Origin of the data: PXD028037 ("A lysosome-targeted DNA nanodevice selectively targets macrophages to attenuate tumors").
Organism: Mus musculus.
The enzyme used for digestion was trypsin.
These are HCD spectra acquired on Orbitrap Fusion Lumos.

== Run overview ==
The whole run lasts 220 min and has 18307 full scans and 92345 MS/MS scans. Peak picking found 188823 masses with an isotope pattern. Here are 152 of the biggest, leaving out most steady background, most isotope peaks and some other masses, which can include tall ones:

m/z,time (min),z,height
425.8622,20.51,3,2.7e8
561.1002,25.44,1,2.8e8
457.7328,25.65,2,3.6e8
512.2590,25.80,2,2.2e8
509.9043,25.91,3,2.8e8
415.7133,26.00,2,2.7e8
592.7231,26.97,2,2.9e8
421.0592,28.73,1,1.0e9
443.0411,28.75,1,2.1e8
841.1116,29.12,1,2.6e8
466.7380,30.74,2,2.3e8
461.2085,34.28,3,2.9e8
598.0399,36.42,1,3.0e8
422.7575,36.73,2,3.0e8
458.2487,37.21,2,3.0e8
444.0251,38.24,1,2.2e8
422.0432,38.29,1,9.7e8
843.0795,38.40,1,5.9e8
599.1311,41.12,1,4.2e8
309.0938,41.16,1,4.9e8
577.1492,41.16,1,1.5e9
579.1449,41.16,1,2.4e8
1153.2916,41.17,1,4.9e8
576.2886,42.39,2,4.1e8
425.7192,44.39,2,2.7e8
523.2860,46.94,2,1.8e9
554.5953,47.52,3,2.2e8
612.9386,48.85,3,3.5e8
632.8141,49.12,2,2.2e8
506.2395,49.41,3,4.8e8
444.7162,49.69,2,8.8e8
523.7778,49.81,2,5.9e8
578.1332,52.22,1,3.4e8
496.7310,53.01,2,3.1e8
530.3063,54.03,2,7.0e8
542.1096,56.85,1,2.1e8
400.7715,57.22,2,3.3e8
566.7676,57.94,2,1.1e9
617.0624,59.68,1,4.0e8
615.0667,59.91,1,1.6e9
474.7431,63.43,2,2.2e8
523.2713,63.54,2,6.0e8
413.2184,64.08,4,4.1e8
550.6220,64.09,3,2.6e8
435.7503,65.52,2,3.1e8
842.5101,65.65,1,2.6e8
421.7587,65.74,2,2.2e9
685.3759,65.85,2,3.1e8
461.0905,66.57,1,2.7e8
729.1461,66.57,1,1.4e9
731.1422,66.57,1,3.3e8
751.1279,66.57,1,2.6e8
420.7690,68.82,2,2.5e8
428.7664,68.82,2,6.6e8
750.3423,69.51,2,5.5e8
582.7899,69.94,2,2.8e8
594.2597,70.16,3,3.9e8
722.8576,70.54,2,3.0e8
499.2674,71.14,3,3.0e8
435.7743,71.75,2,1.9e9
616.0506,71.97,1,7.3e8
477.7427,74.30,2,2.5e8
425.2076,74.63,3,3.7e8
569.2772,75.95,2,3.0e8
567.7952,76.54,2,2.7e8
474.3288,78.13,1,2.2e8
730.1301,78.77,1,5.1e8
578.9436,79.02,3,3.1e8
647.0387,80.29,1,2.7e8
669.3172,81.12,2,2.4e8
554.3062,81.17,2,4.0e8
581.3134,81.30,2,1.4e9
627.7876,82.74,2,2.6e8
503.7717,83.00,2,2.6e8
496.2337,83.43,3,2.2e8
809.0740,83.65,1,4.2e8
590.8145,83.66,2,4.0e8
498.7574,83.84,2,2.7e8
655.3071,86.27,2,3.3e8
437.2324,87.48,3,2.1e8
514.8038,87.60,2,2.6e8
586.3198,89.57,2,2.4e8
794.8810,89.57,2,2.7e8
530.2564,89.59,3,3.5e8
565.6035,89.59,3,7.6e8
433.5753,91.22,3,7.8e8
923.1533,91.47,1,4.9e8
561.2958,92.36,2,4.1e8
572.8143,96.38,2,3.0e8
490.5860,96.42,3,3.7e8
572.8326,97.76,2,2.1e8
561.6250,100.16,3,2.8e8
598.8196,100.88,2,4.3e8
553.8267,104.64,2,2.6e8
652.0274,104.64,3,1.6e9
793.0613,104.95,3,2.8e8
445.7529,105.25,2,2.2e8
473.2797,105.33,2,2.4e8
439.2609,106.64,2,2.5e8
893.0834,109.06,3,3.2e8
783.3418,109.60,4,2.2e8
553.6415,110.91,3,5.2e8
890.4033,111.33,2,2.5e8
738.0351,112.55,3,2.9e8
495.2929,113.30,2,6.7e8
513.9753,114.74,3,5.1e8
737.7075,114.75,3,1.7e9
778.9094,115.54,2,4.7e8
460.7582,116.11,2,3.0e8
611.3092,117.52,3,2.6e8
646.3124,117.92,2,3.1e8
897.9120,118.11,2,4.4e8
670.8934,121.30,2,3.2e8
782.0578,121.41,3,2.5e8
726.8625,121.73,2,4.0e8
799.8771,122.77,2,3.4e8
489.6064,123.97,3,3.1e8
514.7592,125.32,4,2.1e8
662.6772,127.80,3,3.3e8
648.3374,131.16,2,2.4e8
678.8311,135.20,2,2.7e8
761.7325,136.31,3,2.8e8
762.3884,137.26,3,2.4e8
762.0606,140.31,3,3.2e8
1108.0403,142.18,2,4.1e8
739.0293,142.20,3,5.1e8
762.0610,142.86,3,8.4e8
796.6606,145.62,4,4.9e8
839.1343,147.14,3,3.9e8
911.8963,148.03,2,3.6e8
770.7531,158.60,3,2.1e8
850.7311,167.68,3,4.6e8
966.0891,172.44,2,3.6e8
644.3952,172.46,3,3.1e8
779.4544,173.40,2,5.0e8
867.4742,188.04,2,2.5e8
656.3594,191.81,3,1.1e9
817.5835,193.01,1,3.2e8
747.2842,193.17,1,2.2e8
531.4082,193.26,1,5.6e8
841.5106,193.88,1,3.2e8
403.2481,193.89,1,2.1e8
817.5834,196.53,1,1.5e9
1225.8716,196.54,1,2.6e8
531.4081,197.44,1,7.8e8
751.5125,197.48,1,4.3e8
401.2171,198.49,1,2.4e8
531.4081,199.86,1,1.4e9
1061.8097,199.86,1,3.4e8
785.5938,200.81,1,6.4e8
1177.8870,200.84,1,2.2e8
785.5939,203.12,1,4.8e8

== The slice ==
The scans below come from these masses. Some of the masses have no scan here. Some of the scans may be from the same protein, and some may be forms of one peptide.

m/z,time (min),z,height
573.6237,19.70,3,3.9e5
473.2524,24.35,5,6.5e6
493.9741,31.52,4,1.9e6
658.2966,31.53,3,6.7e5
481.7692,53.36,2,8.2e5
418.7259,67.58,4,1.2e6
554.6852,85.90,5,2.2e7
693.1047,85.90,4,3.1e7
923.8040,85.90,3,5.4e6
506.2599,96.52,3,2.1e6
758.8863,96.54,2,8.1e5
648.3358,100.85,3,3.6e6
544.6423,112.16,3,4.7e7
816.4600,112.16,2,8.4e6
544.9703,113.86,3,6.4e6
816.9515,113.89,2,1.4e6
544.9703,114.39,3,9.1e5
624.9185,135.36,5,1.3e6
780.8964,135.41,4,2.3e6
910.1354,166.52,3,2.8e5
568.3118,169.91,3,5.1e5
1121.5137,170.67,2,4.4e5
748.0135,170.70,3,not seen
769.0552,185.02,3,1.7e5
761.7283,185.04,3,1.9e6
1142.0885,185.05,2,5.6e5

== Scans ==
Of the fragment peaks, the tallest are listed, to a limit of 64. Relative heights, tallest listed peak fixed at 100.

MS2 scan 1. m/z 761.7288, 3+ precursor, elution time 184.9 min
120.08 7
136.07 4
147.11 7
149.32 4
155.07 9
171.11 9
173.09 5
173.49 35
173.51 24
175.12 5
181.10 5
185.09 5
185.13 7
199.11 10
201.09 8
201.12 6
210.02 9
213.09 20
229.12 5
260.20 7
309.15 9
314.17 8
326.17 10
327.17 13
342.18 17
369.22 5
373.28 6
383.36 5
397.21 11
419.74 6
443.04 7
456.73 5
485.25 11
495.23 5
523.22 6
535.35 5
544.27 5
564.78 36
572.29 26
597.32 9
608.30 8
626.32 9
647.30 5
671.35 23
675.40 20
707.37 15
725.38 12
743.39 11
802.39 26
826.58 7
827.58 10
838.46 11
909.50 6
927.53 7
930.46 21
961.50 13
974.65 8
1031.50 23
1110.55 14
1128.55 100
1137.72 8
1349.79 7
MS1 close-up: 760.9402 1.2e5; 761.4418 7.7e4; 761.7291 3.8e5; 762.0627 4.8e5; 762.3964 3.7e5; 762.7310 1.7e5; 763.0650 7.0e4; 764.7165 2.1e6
Ions assigned: {"y1": 175.12, "y3": 485.25, "y4": 572.29, "y5": 671.35, "y6": 802.39, "y7": 930.46, "y8": 1031.50, "y9": 1128.55, "y9^2": 564.78, "b7": 743.39, "b9": 927.53, "y5-H2O^2": 327.17, "y7-H2O^2": 456.73, "y9-H2O": 1110.55, "y17-H2O^2": 961.50, "b2-H2O": 213.09, "b3-H2O": 326.17, "b4-H2O": 397.21, "b6-H2O": 626.32, "b7-H2O": 725.38, "b8-H2O": 838.46, "b9-H2O": 909.50, "int PT-CO": 171.11, "int AE-CO": 173.09, "int LA": 185.13, "int PT": 199.11, "int AE": 201.09, "int TV": 201.12, "int EV": 229.12, "int LAE": 314.17, "F immonium": 120.08, "Y immonium": 136.07}
Rank 1: ETLAQTVLAEVPTQMVSYFR - almost certain

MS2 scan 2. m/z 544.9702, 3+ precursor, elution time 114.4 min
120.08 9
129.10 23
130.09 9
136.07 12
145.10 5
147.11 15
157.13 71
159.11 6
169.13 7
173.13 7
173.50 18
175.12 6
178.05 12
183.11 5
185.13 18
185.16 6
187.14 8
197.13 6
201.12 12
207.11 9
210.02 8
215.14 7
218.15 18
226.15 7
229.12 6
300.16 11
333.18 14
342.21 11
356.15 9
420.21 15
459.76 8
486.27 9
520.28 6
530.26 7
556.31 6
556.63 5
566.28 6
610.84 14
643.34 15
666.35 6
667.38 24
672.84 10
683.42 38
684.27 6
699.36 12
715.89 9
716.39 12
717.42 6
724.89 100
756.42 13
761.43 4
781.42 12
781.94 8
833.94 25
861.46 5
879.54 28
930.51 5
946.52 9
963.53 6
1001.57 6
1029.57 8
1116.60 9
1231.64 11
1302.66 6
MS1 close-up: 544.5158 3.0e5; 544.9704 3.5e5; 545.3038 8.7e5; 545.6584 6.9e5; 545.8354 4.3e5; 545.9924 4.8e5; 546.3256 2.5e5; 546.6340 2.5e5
Ions assigned: {"y1": 147.11, "y2": 218.15, "y3": 333.18, "y4": 420.21, "y6": 666.35, "y9": 963.53, "y11^2": 610.84, "y12^2": 667.38, "y13^2": 724.89, "b2": 185.13, "b3": 300.16, "y1-H2O": 129.10, "y1-NH3": 130.09, "y2-NH3": 201.12, "y13-H2O^2": 715.89, "a2": 157.13, "int PV-CO": 169.13, "int LT-CO": 187.14, "int PV": 197.13, "int LT": 215.14, "int LD": 229.12, "int DLTR": 486.27, "F immonium": 120.08, "y13-H2O^2 M+1": 716.39}
Rank 1: ALDLTRPVTFVSN(deam)AK - almost certain

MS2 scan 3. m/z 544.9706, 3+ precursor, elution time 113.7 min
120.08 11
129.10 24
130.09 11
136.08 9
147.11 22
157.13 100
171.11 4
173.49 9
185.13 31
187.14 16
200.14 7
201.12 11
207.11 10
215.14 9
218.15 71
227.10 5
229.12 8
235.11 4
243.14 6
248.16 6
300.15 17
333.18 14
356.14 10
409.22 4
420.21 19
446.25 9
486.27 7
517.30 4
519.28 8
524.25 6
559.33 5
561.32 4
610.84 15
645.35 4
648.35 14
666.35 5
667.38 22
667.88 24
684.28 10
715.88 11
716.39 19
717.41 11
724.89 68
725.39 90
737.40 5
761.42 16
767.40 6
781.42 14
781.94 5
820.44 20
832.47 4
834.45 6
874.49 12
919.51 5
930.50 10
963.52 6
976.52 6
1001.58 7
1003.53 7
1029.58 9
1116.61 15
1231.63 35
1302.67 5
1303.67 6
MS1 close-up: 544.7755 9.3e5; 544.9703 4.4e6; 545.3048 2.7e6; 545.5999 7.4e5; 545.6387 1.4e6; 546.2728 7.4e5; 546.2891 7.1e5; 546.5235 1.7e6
The same precursor as scan 2. Recurring here: scan 2's y2, y3, y4, y6, y9, y11^2, y12^2 and y13^2.
Ions assigned: {"y1": 147.11, "y2": 218.15, "y3": 333.18, "y4": 420.21, "y5": 519.28, "y6": 666.35, "y7": 767.40, "y9": 963.52, "y11^2": 610.84, "y12^2": 667.38, "y13^2": 724.89, "y14^2": 781.42, "b2": 185.13, "b3": 300.15, "y1-H2O": 129.10, "y1-NH3": 130.09, "y2-H2O": 200.14, "y2-NH3": 201.12, "y6-H2O": 648.35, "y13-H2O^2": 715.88, "y13-NH3^2": 716.39, "a2": 157.13, "int LT-CO": 187.14, "int LT": 215.14, "int LD": 229.12, "int DLTR": 486.27, "F immonium": 120.08, "y12^2 M+1": 667.88, "y13^2 M+1": 725.39}
Rank 1: ALDLTRPVTFVSN(deam)AK - almost certain

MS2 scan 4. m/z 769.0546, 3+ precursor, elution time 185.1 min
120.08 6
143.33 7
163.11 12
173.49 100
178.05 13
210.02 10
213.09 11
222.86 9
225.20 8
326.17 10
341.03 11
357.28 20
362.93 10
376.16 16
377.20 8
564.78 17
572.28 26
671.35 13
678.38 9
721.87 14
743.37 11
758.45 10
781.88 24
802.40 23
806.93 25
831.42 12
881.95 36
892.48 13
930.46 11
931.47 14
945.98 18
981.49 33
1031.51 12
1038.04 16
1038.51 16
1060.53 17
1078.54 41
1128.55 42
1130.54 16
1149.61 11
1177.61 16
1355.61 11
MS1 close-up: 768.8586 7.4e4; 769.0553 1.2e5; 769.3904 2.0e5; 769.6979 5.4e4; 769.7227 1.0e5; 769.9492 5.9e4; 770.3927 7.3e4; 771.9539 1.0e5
Against scan 1, this peptide measures about 21.98 Da heavier. The peaks in common include that scan's y4, y5, y6, y7, y8, y9 and y9^2.
Ions assigned: {"y4": 572.28, "y5": 671.35, "y6": 802.40, "y7": 930.46, "y8": 1031.51, "y9": 1128.55, "y9^2": 564.78, "y13^2": 781.88, "y14^2": 831.42, "y15^2": 881.95, "y16^2": 945.98, "y17^2": 981.49, "y18^2": 1038.04, "b10": 1078.54, "b11": 1177.61, "b2-H2O": 213.09, "b3-H2O": 326.17, "b10-H2O": 1060.53, "a11": 1149.61, "F immonium": 120.08}
Rank 1: ETLAQTVLAEVPTQMVSYFR with a sodium ion in place of a proton (+21.982 Da) (unlocalised) - highly likely

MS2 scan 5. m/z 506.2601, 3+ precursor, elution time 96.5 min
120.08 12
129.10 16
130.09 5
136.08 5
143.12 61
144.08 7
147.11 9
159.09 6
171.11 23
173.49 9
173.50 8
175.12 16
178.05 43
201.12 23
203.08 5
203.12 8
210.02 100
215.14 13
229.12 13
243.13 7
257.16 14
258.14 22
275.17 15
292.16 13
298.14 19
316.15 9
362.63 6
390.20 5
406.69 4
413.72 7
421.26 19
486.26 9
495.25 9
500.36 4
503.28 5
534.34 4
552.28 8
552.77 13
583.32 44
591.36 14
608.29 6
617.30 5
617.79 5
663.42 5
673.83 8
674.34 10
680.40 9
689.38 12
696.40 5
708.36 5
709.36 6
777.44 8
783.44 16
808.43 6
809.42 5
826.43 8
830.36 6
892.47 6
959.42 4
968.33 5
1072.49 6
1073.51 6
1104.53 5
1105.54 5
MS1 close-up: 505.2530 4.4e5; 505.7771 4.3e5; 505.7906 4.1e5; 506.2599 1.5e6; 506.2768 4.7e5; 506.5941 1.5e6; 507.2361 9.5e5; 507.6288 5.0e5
Ions assigned: {"y1": 147.11, "y2": 275.17, "y3": 390.20, "y4": 503.28, "y6": 689.38, "y7": 826.43, "y7^2": 413.72, "y8^2": 495.25, "y9": 1104.53, "y9^2": 552.77, "y10^2": 617.30, "y11^2": 673.83, "b2": 171.11, "y1-H2O": 129.10, "y1-NH3": 130.09, "y2-H2O": 257.16, "y2-NH3": 258.14, "y4-NH3": 486.26, "y7-H2O": 808.43, "y7-NH3": 809.42, "y10-H2O^2": 608.29, "a2": 143.12, "Y immonium": 136.08, "y11^2 M+1": 674.34, "y9 M+1": 1105.54}
Rank 1: AVLEN(deam)YHSVLDQK - almost certain

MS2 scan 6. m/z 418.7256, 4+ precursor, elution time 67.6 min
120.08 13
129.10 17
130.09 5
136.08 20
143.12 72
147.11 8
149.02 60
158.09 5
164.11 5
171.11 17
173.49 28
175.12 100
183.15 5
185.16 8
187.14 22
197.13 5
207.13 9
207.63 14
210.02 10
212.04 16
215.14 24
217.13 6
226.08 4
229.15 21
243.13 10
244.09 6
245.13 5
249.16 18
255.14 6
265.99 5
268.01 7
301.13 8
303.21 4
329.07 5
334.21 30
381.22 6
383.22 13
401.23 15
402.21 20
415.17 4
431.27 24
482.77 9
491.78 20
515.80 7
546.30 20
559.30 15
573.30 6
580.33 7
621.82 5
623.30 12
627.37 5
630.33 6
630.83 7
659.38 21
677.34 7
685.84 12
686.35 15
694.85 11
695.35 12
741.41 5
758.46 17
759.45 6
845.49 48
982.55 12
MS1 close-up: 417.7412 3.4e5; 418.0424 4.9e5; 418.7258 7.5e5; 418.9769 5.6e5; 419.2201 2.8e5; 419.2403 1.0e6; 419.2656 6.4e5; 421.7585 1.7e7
Compared with scan 5, the neutral mass is about 155.11 Da heavier. Recurring here: that scan's b2. Shifted by that mass, divided by the ion's charge: scan 5's y9^2 to 630.33 (y10^2 here), y10^2 to 694.85 (y11^2 here).
Ions assigned: {"y1": 175.12, "y2": 303.21, "y3": 431.27, "y4": 546.30, "y5": 659.38, "y6": 758.46, "y7": 845.49, "y8": 982.55, "y8^2": 491.78, "y9^2": 573.30, "y10^2": 630.33, "y11^2": 694.85, "b2": 171.11, "y1-NH3": 158.09, "y3-NH3^2": 207.63, "y8-H2O^2": 482.77, "y10-NH3^2": 621.82, "y11-H2O^2": 685.84, "a2": 143.12, "int LE-CO": 215.14, "int EN-H2O": 226.08, "int LE": 243.13, "int EN": 244.09, "int YH": 301.13, "int NYH": 415.17, "Y immonium": 136.08, "y10^2 M+1": 630.83, "y11-H2O^2 M+1": 686.35, "y11^2 M+1": 695.35}
Rank 1: AVLENYHSVLDQKR - almost certain

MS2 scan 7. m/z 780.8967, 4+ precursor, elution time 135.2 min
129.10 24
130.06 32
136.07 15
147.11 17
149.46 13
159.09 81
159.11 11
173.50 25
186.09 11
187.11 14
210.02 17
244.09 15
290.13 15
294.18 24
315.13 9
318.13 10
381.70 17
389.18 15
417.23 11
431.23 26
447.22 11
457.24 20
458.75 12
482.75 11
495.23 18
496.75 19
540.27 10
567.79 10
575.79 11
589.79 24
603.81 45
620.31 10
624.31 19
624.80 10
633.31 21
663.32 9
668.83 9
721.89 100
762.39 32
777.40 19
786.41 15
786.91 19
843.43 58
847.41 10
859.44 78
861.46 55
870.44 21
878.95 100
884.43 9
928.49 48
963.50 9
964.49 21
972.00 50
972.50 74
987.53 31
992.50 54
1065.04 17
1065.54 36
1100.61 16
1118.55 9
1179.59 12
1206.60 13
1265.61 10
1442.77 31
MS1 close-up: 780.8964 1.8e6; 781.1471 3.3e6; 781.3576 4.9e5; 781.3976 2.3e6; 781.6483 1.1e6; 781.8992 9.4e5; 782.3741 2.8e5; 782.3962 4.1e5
Ions assigned: {"y1": 147.11, "y2": 294.18, "y3": 457.24, "y4": 620.31, "y7": 859.44, "y8": 987.53, "y9": 1100.61, "y13": 1442.77, "y13^2": 721.89, "y14^2": 786.41, "y15^2": 843.43, "y16^2": 878.95, "y17^2": 928.49, "y18^2": 972.00, "y19^2": 1065.04, "b4": 495.23, "b6": 663.32, "b7": 762.39, "b7^2": 381.70, "b8": 861.46, "b8^2": 431.23, "b9": 992.50, "b9^2": 496.75, "b10^2": 589.79, "b11": 1265.61, "b11^2": 633.31, "y1-H2O": 129.10, "y14-H2O^2": 777.40, "y16-NH3^2": 870.44, "b11-H2O^2": 624.31, "b11-NH3^2": 624.80, "b23-H2O^2": 1206.60, "int SV-CO": 159.11, "int AN": 186.09, "int SV": 187.11, "int NE": 244.09, "int MW-CO": 290.13, "int ANE": 315.13, "int MW": 318.13, "Y immonium": 136.07, "W immonium": 159.09, "y14^2 M+1": 786.91, "y18^2 M+1": 972.50, "y19^2 M+1": 1065.54}
Rank 1: DKNHPAVVMWSVANEPSSALKPAAYYFK - almost certain

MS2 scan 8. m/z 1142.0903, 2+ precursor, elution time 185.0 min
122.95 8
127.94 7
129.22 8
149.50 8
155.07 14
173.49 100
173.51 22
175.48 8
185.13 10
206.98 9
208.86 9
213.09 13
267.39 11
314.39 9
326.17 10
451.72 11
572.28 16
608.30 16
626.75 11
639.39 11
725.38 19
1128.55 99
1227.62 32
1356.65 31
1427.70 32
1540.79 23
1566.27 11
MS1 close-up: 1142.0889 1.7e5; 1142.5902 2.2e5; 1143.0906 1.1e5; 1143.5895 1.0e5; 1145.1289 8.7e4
Ions assigned: {"y4": 572.28, "y9": 1128.55, "y10": 1227.62, "y11": 1356.65, "y12": 1427.70, "y13": 1540.79, "b2-H2O": 213.09, "b3-H2O": 326.17, "b7-H2O": 725.38, "int LA": 185.13}
Rank 1: ETLAQTVLAEVPTQMVSYFR - highly likely

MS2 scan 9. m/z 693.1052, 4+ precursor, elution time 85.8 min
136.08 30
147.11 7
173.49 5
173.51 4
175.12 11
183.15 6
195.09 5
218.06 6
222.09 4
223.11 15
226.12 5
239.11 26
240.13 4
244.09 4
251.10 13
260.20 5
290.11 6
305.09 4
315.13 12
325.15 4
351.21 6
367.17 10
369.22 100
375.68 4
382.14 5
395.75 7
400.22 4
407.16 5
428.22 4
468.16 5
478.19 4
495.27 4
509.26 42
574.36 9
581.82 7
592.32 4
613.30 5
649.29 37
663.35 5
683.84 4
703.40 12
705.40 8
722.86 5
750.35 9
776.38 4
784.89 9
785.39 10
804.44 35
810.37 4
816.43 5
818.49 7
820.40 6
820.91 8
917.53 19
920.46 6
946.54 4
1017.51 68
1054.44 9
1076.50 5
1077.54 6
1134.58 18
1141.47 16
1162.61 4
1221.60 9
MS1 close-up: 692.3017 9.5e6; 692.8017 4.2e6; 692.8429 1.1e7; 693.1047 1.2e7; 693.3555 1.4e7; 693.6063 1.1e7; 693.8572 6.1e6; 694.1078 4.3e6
Ions assigned: {"y1": 175.12, "y3": 369.22, "y5": 613.30, "y6": 750.35, "y6^2": 375.68, "y8": 920.46, "y9": 1017.51, "y9^2": 509.26, "y14^2": 722.86, "b2": 239.11, "b3": 367.17, "b4": 495.27, "b5": 592.32, "b6": 705.40, "b7": 818.49, "b8": 946.54, "b10": 1162.61, "b10^2": 581.82, "b11^2": 663.35, "b14^2": 784.89, "b15^2": 820.40, "y3-H2O": 351.21, "b14-NH3^2": 776.38, "b21-H2O^2": 1134.58, "int GAD": 244.09, "int GADA": 315.13, "int HED": 382.14, "int YGAD": 407.16, "int PGIHED": 649.29, "Y immonium": 136.08, "b14^2 M+1": 785.39, "b15^2 M+1": 820.91}
Rank 1: THQKPIIQSEYGADAIPGIHEDPPR - almost certain
Further peaks fit a co-eluting peptide: YSGC(cam)LTESNLIK/2 at m/z 692.84, with y1 147.11, b2 251.10, y2 260.20, b4 468.16, y5 574.36, y6 703.40, y7 804.44, y8 917.53

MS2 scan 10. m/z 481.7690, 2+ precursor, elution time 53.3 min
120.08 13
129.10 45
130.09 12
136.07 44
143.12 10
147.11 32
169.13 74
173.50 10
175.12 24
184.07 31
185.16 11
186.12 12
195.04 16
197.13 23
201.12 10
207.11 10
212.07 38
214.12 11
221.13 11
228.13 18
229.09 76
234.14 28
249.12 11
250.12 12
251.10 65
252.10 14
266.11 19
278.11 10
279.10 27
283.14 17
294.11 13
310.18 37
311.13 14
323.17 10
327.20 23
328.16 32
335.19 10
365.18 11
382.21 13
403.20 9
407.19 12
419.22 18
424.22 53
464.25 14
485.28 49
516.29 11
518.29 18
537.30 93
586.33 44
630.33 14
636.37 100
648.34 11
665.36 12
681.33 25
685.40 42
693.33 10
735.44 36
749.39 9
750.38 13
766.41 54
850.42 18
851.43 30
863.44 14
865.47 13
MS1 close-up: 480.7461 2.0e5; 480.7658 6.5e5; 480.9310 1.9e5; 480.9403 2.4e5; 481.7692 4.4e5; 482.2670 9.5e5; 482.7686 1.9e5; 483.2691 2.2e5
Ions assigned: {"y1": 147.11, "y4": 419.22, "y5": 518.29, "y6": 665.36, "y7": 766.41, "y8": 865.47, "b2": 197.13, "y1-H2O": 129.10, "y1-NH3": 130.09, "y2-NH3": 201.12, "y6-NH3": 648.34, "y7-NH3": 749.39, "a2": 169.13, "F immonium": 120.08}
Rank 1: PVTFVSNAK - almost certain

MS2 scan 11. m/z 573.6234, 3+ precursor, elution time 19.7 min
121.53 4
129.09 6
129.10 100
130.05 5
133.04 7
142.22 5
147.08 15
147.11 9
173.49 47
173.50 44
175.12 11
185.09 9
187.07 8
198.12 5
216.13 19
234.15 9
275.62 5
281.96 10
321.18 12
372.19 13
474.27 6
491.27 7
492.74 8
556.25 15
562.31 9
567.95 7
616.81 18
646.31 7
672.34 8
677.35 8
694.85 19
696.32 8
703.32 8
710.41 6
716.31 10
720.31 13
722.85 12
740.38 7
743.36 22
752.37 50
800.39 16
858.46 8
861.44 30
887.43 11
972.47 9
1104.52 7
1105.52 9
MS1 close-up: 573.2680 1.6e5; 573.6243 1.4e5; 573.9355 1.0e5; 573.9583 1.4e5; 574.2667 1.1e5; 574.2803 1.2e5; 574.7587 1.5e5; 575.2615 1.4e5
Ions assigned: {"y1": 147.11, "y2": 234.15, "y3": 321.18, "y5": 491.27, "y6": 562.31, "y7": 677.35, "y9": 861.44, "y11": 1104.52, "y12^2": 616.81, "y14^2": 694.85, "y15^2": 752.37, "b2": 216.13, "b15^2": 743.36, "y1-H2O": 129.10, "y10-NH3": 972.47, "b2-H2O": 198.12, "precursor-NH3^3": 567.95, "int KDQ": 372.19, "y11 M+1": 1105.52}
Rank 1: SKN(deam)GVKDQPSDAAVSSK - highly likely

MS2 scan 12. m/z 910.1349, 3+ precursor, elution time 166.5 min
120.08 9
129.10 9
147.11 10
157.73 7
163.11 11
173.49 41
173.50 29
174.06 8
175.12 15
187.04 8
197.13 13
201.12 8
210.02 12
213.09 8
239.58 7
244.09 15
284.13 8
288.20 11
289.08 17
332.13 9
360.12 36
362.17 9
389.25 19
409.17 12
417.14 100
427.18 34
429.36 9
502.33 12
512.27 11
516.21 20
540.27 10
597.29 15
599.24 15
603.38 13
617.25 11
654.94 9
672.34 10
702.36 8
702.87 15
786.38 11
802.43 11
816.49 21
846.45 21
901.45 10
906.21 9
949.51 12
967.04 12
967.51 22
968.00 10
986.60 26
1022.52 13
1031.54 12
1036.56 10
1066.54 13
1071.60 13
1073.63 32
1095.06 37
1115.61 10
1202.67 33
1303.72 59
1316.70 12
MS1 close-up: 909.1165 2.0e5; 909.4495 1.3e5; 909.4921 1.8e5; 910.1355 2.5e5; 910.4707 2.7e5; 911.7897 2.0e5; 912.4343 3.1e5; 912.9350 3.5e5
Ions assigned: {"y1": 147.11, "y13": 1316.70, "y14^2": 702.36, "y16^2": 802.43, "y22^2": 1095.06, "b4": 427.18, "b5": 540.27, "b6": 597.29, "y1-H2O": 129.10, "y4-NH3^2": 201.12, "y18-H2O^2": 901.45, "y20-NH3^2": 1022.52, "b4-H2O": 409.17, "a2": 197.13}
Rank 1: (pyro)-QLSDLGAQLESSISPSDKAEAISALSK - highly likely

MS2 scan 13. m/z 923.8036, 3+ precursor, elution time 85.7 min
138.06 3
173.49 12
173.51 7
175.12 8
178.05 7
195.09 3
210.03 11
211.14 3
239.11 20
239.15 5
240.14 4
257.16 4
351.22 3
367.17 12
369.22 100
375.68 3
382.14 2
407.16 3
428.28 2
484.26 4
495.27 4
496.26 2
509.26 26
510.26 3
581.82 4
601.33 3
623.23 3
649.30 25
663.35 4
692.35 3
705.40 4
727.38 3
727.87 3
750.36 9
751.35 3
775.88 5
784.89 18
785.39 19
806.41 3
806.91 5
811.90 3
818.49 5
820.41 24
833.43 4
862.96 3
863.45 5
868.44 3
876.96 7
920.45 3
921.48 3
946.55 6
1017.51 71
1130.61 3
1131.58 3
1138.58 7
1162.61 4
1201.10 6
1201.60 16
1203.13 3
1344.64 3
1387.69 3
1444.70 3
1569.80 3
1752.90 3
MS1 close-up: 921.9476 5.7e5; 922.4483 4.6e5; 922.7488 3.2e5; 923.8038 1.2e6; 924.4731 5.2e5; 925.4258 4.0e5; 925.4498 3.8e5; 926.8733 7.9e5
The same neutral mass as scan 9, at another charge and at about the same time. Shared peaks include that scan's b15^2, y1, y3, y6, y6^2, y8, y9 and y9^2.
Ions assigned: {"y1": 175.12, "y3": 369.22, "y4": 484.26, "y6": 750.36, "y6^2": 375.68, "y7": 863.45, "y8": 920.45, "y9": 1017.51, "y9^2": 509.26, "y10": 1130.61, "y13": 1387.69, "y14": 1444.70, "b2": 239.11, "b3": 367.17, "b4": 495.27, "b6": 705.40, "b7": 818.49, "b8": 946.55, "b10": 1162.61, "b10^2": 581.82, "b11^2": 663.35, "b13^2": 727.38, "b14^2": 784.89, "b15^2": 820.41, "b16": 1752.90, "b16^2": 876.96, "b22^2": 1201.10, "y3-H2O": 351.22, "b14-H2O^2": 775.88, "b15-NH3^2": 811.90, "b16-NH3^2": 868.44, "int PI": 211.14, "int QK": 257.16, "int HED": 382.14, "int YGAD": 407.16, "int PGIHED": 649.30, "b14^2 M+1": 785.39, "b22^2 M+1": 1201.60}
Rank 1: THQKPIIQSEYGADAIPGIHEDPPR - almost certain

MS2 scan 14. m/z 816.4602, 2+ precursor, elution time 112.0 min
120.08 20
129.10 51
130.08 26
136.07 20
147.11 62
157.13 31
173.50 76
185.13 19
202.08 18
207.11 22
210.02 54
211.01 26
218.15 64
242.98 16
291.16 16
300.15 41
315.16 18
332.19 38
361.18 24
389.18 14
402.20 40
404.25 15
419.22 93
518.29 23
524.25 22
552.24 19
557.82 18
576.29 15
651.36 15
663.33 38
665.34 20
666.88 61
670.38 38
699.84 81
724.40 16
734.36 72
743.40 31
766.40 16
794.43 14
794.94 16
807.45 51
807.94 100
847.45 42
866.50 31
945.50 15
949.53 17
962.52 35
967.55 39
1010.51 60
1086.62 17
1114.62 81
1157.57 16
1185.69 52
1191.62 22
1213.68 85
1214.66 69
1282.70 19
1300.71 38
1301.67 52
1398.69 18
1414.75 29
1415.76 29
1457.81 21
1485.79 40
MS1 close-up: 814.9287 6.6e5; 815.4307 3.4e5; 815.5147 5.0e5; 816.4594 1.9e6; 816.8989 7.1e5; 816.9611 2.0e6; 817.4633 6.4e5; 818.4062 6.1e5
Against scan 2, this peptide measures about 0.98 Da lighter. Recurring here: that scan's b2, b3, y1 and y2. Shifted by that mass, divided by the ion's charge: that scan's y3 to 332.19, y4 to 419.22, y12^2 to 666.88, y13^2 to 724.40.
Ions assigned: {"y1": 147.11, "y2": 218.15, "y3": 332.19, "y4": 419.22, "y5": 518.29, "y6": 665.34, "y7": 766.40, "y9": 962.52, "y12^2": 666.88, "y13^2": 724.40, "b2": 185.13, "b3": 300.15, "b6": 670.38, "b8": 866.50, "b9": 967.55, "b10": 1114.62, "b10^2": 557.82, "b11": 1213.68, "b12": 1300.71, "b13": 1414.75, "b14": 1485.79, "b14^2": 743.40, "y1-H2O": 129.10, "y1-NH3": 130.08, "y3-NH3": 315.16, "y4-NH3": 402.20, "y8-H2O": 847.45, "y9-NH3": 945.50, "b9-H2O": 949.53, "b12-H2O": 1282.70, "a2": 157.13, "a10": 1086.62, "a11": 1185.69, "precursor-H2O^2": 807.45, "precursor-NH3^2": 807.94, "int SN": 202.08, "F immonium": 120.08, "b13 M+1": 1415.76}
Rank 1: ALDLTRPVTFVSNAK - almost certain
Further peaks fit a co-eluting peptide: YAPSGFYIASGDISGK/2 at m/z 816.90, with y3 291.16, y4 404.25, y6 576.29, y7 663.33, y8 734.36, y10 1010.51, y11 1157.57

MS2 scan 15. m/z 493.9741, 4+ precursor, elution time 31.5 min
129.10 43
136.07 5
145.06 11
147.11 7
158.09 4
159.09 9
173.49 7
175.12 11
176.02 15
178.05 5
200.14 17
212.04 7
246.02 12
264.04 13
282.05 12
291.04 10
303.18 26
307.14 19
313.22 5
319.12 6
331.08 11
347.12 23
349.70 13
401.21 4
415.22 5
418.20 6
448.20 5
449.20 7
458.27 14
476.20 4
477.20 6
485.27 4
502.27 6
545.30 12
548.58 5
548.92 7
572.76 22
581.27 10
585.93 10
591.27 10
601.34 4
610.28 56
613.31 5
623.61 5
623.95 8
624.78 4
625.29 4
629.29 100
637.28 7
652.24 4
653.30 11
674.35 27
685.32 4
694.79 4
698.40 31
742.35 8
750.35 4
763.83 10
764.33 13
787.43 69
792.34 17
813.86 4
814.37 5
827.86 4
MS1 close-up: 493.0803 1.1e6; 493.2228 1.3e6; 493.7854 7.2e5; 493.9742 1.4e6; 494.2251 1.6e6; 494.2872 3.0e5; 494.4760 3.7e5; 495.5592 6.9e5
Ions assigned: {"y1": 175.12, "y3": 303.18, "y4": 418.20, "y5": 581.27, "y9^2": 572.76, "y10^2": 637.28, "y11^2": 694.79, "y13^3": 548.58, "y14^3": 591.27, "y15^3": 610.28, "y16^3": 629.29, "b2": 145.06, "y1-NH3": 158.09, "y12-H2O^2": 763.83, "y12-NH3^2": 764.33, "y13-NH3^2": 813.86, "Y immonium": 136.07, "y13^3 M+1": 548.92, "y13-NH3^2 M+1": 814.37}
Rank 1: SGGQVRDEYREDYDAGR - almost certain

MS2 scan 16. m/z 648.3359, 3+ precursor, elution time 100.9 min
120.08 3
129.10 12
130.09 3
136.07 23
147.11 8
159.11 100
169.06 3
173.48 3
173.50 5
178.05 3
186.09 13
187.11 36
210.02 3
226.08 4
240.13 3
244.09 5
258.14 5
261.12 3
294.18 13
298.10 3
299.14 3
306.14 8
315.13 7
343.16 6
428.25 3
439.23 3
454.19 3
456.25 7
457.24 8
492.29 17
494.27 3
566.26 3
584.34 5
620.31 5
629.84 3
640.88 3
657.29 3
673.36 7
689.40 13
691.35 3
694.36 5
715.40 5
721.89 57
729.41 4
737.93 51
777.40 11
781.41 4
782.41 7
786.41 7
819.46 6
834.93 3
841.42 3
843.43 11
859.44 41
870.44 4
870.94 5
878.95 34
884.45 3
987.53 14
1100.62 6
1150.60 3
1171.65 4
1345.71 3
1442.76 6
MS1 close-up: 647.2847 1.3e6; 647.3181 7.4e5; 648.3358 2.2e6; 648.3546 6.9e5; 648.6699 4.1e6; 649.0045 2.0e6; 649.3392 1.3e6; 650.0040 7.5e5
Compared with scan 7, the neutral mass is about 1177.57 Da lighter. The peaks in common include scan 7's y7, y8, y9, y13, y13^2, y14^2, y15^2 and y16^2.
Ions assigned: {"y1": 147.11, "y2": 294.18, "y3": 457.24, "y4": 620.31, "y5": 691.35, "y7": 859.44, "y8": 987.53, "y8^2": 494.27, "y9": 1100.62, "y10": 1171.65, "y11^2": 629.84, "y12": 1345.71, "y12^2": 673.36, "y13": 1442.76, "y13^2": 721.89, "y14^2": 786.41, "y15^2": 843.43, "y16^2": 878.95, "b2": 187.11, "b3": 258.14, "y1-H2O": 129.10, "y1-NH3": 130.09, "y14-H2O^2": 777.40, "y16-NH3^2": 870.44, "b3-H2O": 240.13, "a2": 159.11, "int AN": 186.09, "int NE-H2O": 226.08, "int NE": 244.09, "int AAY": 306.14, "int ANE": 315.13, "int PSSA": 343.16, "int PSSAL": 456.25, "int PAAYY": 566.26, "int PSSALK": 584.34, "F immonium": 120.08, "Y immonium": 136.07, "y16-NH3^2 M+1": 870.94}
Rank 1: SVANEPSSALKPAAYYFK - almost certain

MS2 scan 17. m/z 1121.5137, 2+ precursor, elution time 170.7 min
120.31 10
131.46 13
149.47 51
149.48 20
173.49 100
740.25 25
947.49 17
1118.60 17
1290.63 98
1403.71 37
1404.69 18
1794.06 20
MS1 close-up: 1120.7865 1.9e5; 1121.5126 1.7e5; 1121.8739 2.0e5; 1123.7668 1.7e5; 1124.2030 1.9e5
Ions assigned: {"y9": 947.49, "y12": 1290.63, "y13": 1403.71, "b6": 740.25}
Rank 1: DC(cam)TEYAVLPMDGATLAEVMR - about even

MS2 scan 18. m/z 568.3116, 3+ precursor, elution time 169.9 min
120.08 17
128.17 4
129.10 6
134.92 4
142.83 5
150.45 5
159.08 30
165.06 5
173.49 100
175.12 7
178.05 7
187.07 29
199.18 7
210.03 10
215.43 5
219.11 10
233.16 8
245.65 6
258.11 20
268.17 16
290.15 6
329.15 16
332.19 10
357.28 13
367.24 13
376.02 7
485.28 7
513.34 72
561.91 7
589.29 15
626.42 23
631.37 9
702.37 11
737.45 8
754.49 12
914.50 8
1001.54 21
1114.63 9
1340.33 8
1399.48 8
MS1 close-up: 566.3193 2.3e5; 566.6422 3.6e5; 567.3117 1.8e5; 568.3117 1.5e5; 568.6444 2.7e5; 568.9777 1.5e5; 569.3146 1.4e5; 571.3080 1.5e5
Ions assigned: {"y5": 513.34, "y6": 626.42, "y7": 754.49, "y8": 914.50, "y9": 1001.54, "y10": 1114.63, "b2": 187.07, "b3": 258.11, "b4": 329.15, "b6": 589.29, "b7": 702.37, "y1-H2O": 129.10, "y7-NH3": 737.45, "a2": 159.08, "int AF": 219.11, "int IPG": 268.17, "int AAF": 290.15, "int AFL": 332.19, "F immonium": 120.08}
Rank 1: DAAAFLLSC(cam)QIPGLVK - almost certain

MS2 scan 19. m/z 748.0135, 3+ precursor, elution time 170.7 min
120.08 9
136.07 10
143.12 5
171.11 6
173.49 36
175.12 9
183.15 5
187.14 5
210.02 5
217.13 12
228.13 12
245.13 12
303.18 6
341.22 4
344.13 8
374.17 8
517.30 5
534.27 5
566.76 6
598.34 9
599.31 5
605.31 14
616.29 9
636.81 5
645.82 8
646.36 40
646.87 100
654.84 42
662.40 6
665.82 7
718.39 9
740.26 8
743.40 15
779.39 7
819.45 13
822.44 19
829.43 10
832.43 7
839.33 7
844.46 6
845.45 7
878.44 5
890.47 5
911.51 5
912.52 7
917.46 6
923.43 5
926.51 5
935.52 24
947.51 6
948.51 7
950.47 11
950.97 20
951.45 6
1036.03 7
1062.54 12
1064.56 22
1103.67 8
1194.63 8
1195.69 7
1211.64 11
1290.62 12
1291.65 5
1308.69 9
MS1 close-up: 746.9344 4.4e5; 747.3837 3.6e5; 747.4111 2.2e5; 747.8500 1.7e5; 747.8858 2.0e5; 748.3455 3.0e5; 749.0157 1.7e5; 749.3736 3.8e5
Ions assigned: {"y1": 175.12, "y4": 534.27, "y5": 605.31, "y6": 718.39, "y7": 819.45, "y8": 890.47, "y9": 947.51, "y10": 1062.54, "y12": 1290.62, "y12^2": 645.82, "b6": 740.26, "b7": 839.33, "y12-H2O^2": 636.81, "Y immonium": 136.07, "y9 M+1": 948.51}
Rank 1: DC(cam)TEYAVLPMDGATLAEVMR - almost certain

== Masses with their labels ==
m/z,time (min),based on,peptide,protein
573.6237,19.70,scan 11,SKN(deam)GVKDQPSDAAVSSK,Mapk9
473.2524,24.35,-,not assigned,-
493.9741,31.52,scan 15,SGGQVRDEYREDYDAGR,Ncbp2
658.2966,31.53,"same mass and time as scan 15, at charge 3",SGGQVRDEYREDYDAGR,Ncbp2
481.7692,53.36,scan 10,PVTFVSNAK,Gusb
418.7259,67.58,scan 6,AVLENYHSVLDQKR,Gusb
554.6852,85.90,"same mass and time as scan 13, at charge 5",THQKPIIQSEYGADAIPGIHEDPPR,Gusb
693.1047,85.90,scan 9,THQKPIIQSEYGADAIPGIHEDPPR,Gusb
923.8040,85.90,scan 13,THQKPIIQSEYGADAIPGIHEDPPR,Gusb
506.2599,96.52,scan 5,AVLEN(deam)YHSVLDQK,Gusb
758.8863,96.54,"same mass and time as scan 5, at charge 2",AVLEN(deam)YHSVLDQK,Gusb
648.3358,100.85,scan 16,SVANEPSSALKPAAYYFK,Gusb
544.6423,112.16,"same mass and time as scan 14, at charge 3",ALDLTRPVTFVSNAK,Gusb
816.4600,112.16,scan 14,ALDLTRPVTFVSNAK,Gusb
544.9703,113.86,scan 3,ALDLTRPVTFVSN(deam)AK,Gusb
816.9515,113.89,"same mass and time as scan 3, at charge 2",ALDLTRPVTFVSN(deam)AK,Gusb
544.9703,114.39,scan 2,ALDLTRPVTFVSN(deam)AK,Gusb
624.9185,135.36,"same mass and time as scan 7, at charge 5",DKNHPAVVMWSVANEPSSALKPAAYYFK,Gusb
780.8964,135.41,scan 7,DKNHPAVVMWSVANEPSSALKPAAYYFK,Gusb
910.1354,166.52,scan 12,(pyro)-QLSDLGAQLESSISPSDKAEAISALSK,Golga4
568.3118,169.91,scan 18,DAAAFLLSC(cam)QIPGLVK,Cluh
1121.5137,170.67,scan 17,DC(cam)TEYAVLPMDGATLAEVMR (uncertain),"Cluh, if the peptide is right"
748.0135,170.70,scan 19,DC(cam)TEYAVLPMDGATLAEVMR,Cluh
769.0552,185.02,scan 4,"ETLAQTVLAEVPTQMVSYFR, carrying a sodium ion in place of a proton (+21.982 Da) at an undetermined site",Cpne1
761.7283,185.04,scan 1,ETLAQTVLAEVPTQMVSYFR,Cpne1
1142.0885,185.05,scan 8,ETLAQTVLAEVPTQMVSYFR,Cpne1

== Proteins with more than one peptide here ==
- Scans 2, 3, 5, 6, 7, 9, 10, 13, 14 and 16: 7 peptides of Beta-glucuronidase (Gusb, P12265). These scans cover residues 433-460, 468-482, 527-551 and 560-573 of its 648 residues.
- Scans 18 and 19: 2 peptides of Clustered mitochondria protein homolog (Cluh, Q5SW19). These scans cover residues 747-782 of its 1315 residues. Scan 17 may belong here too.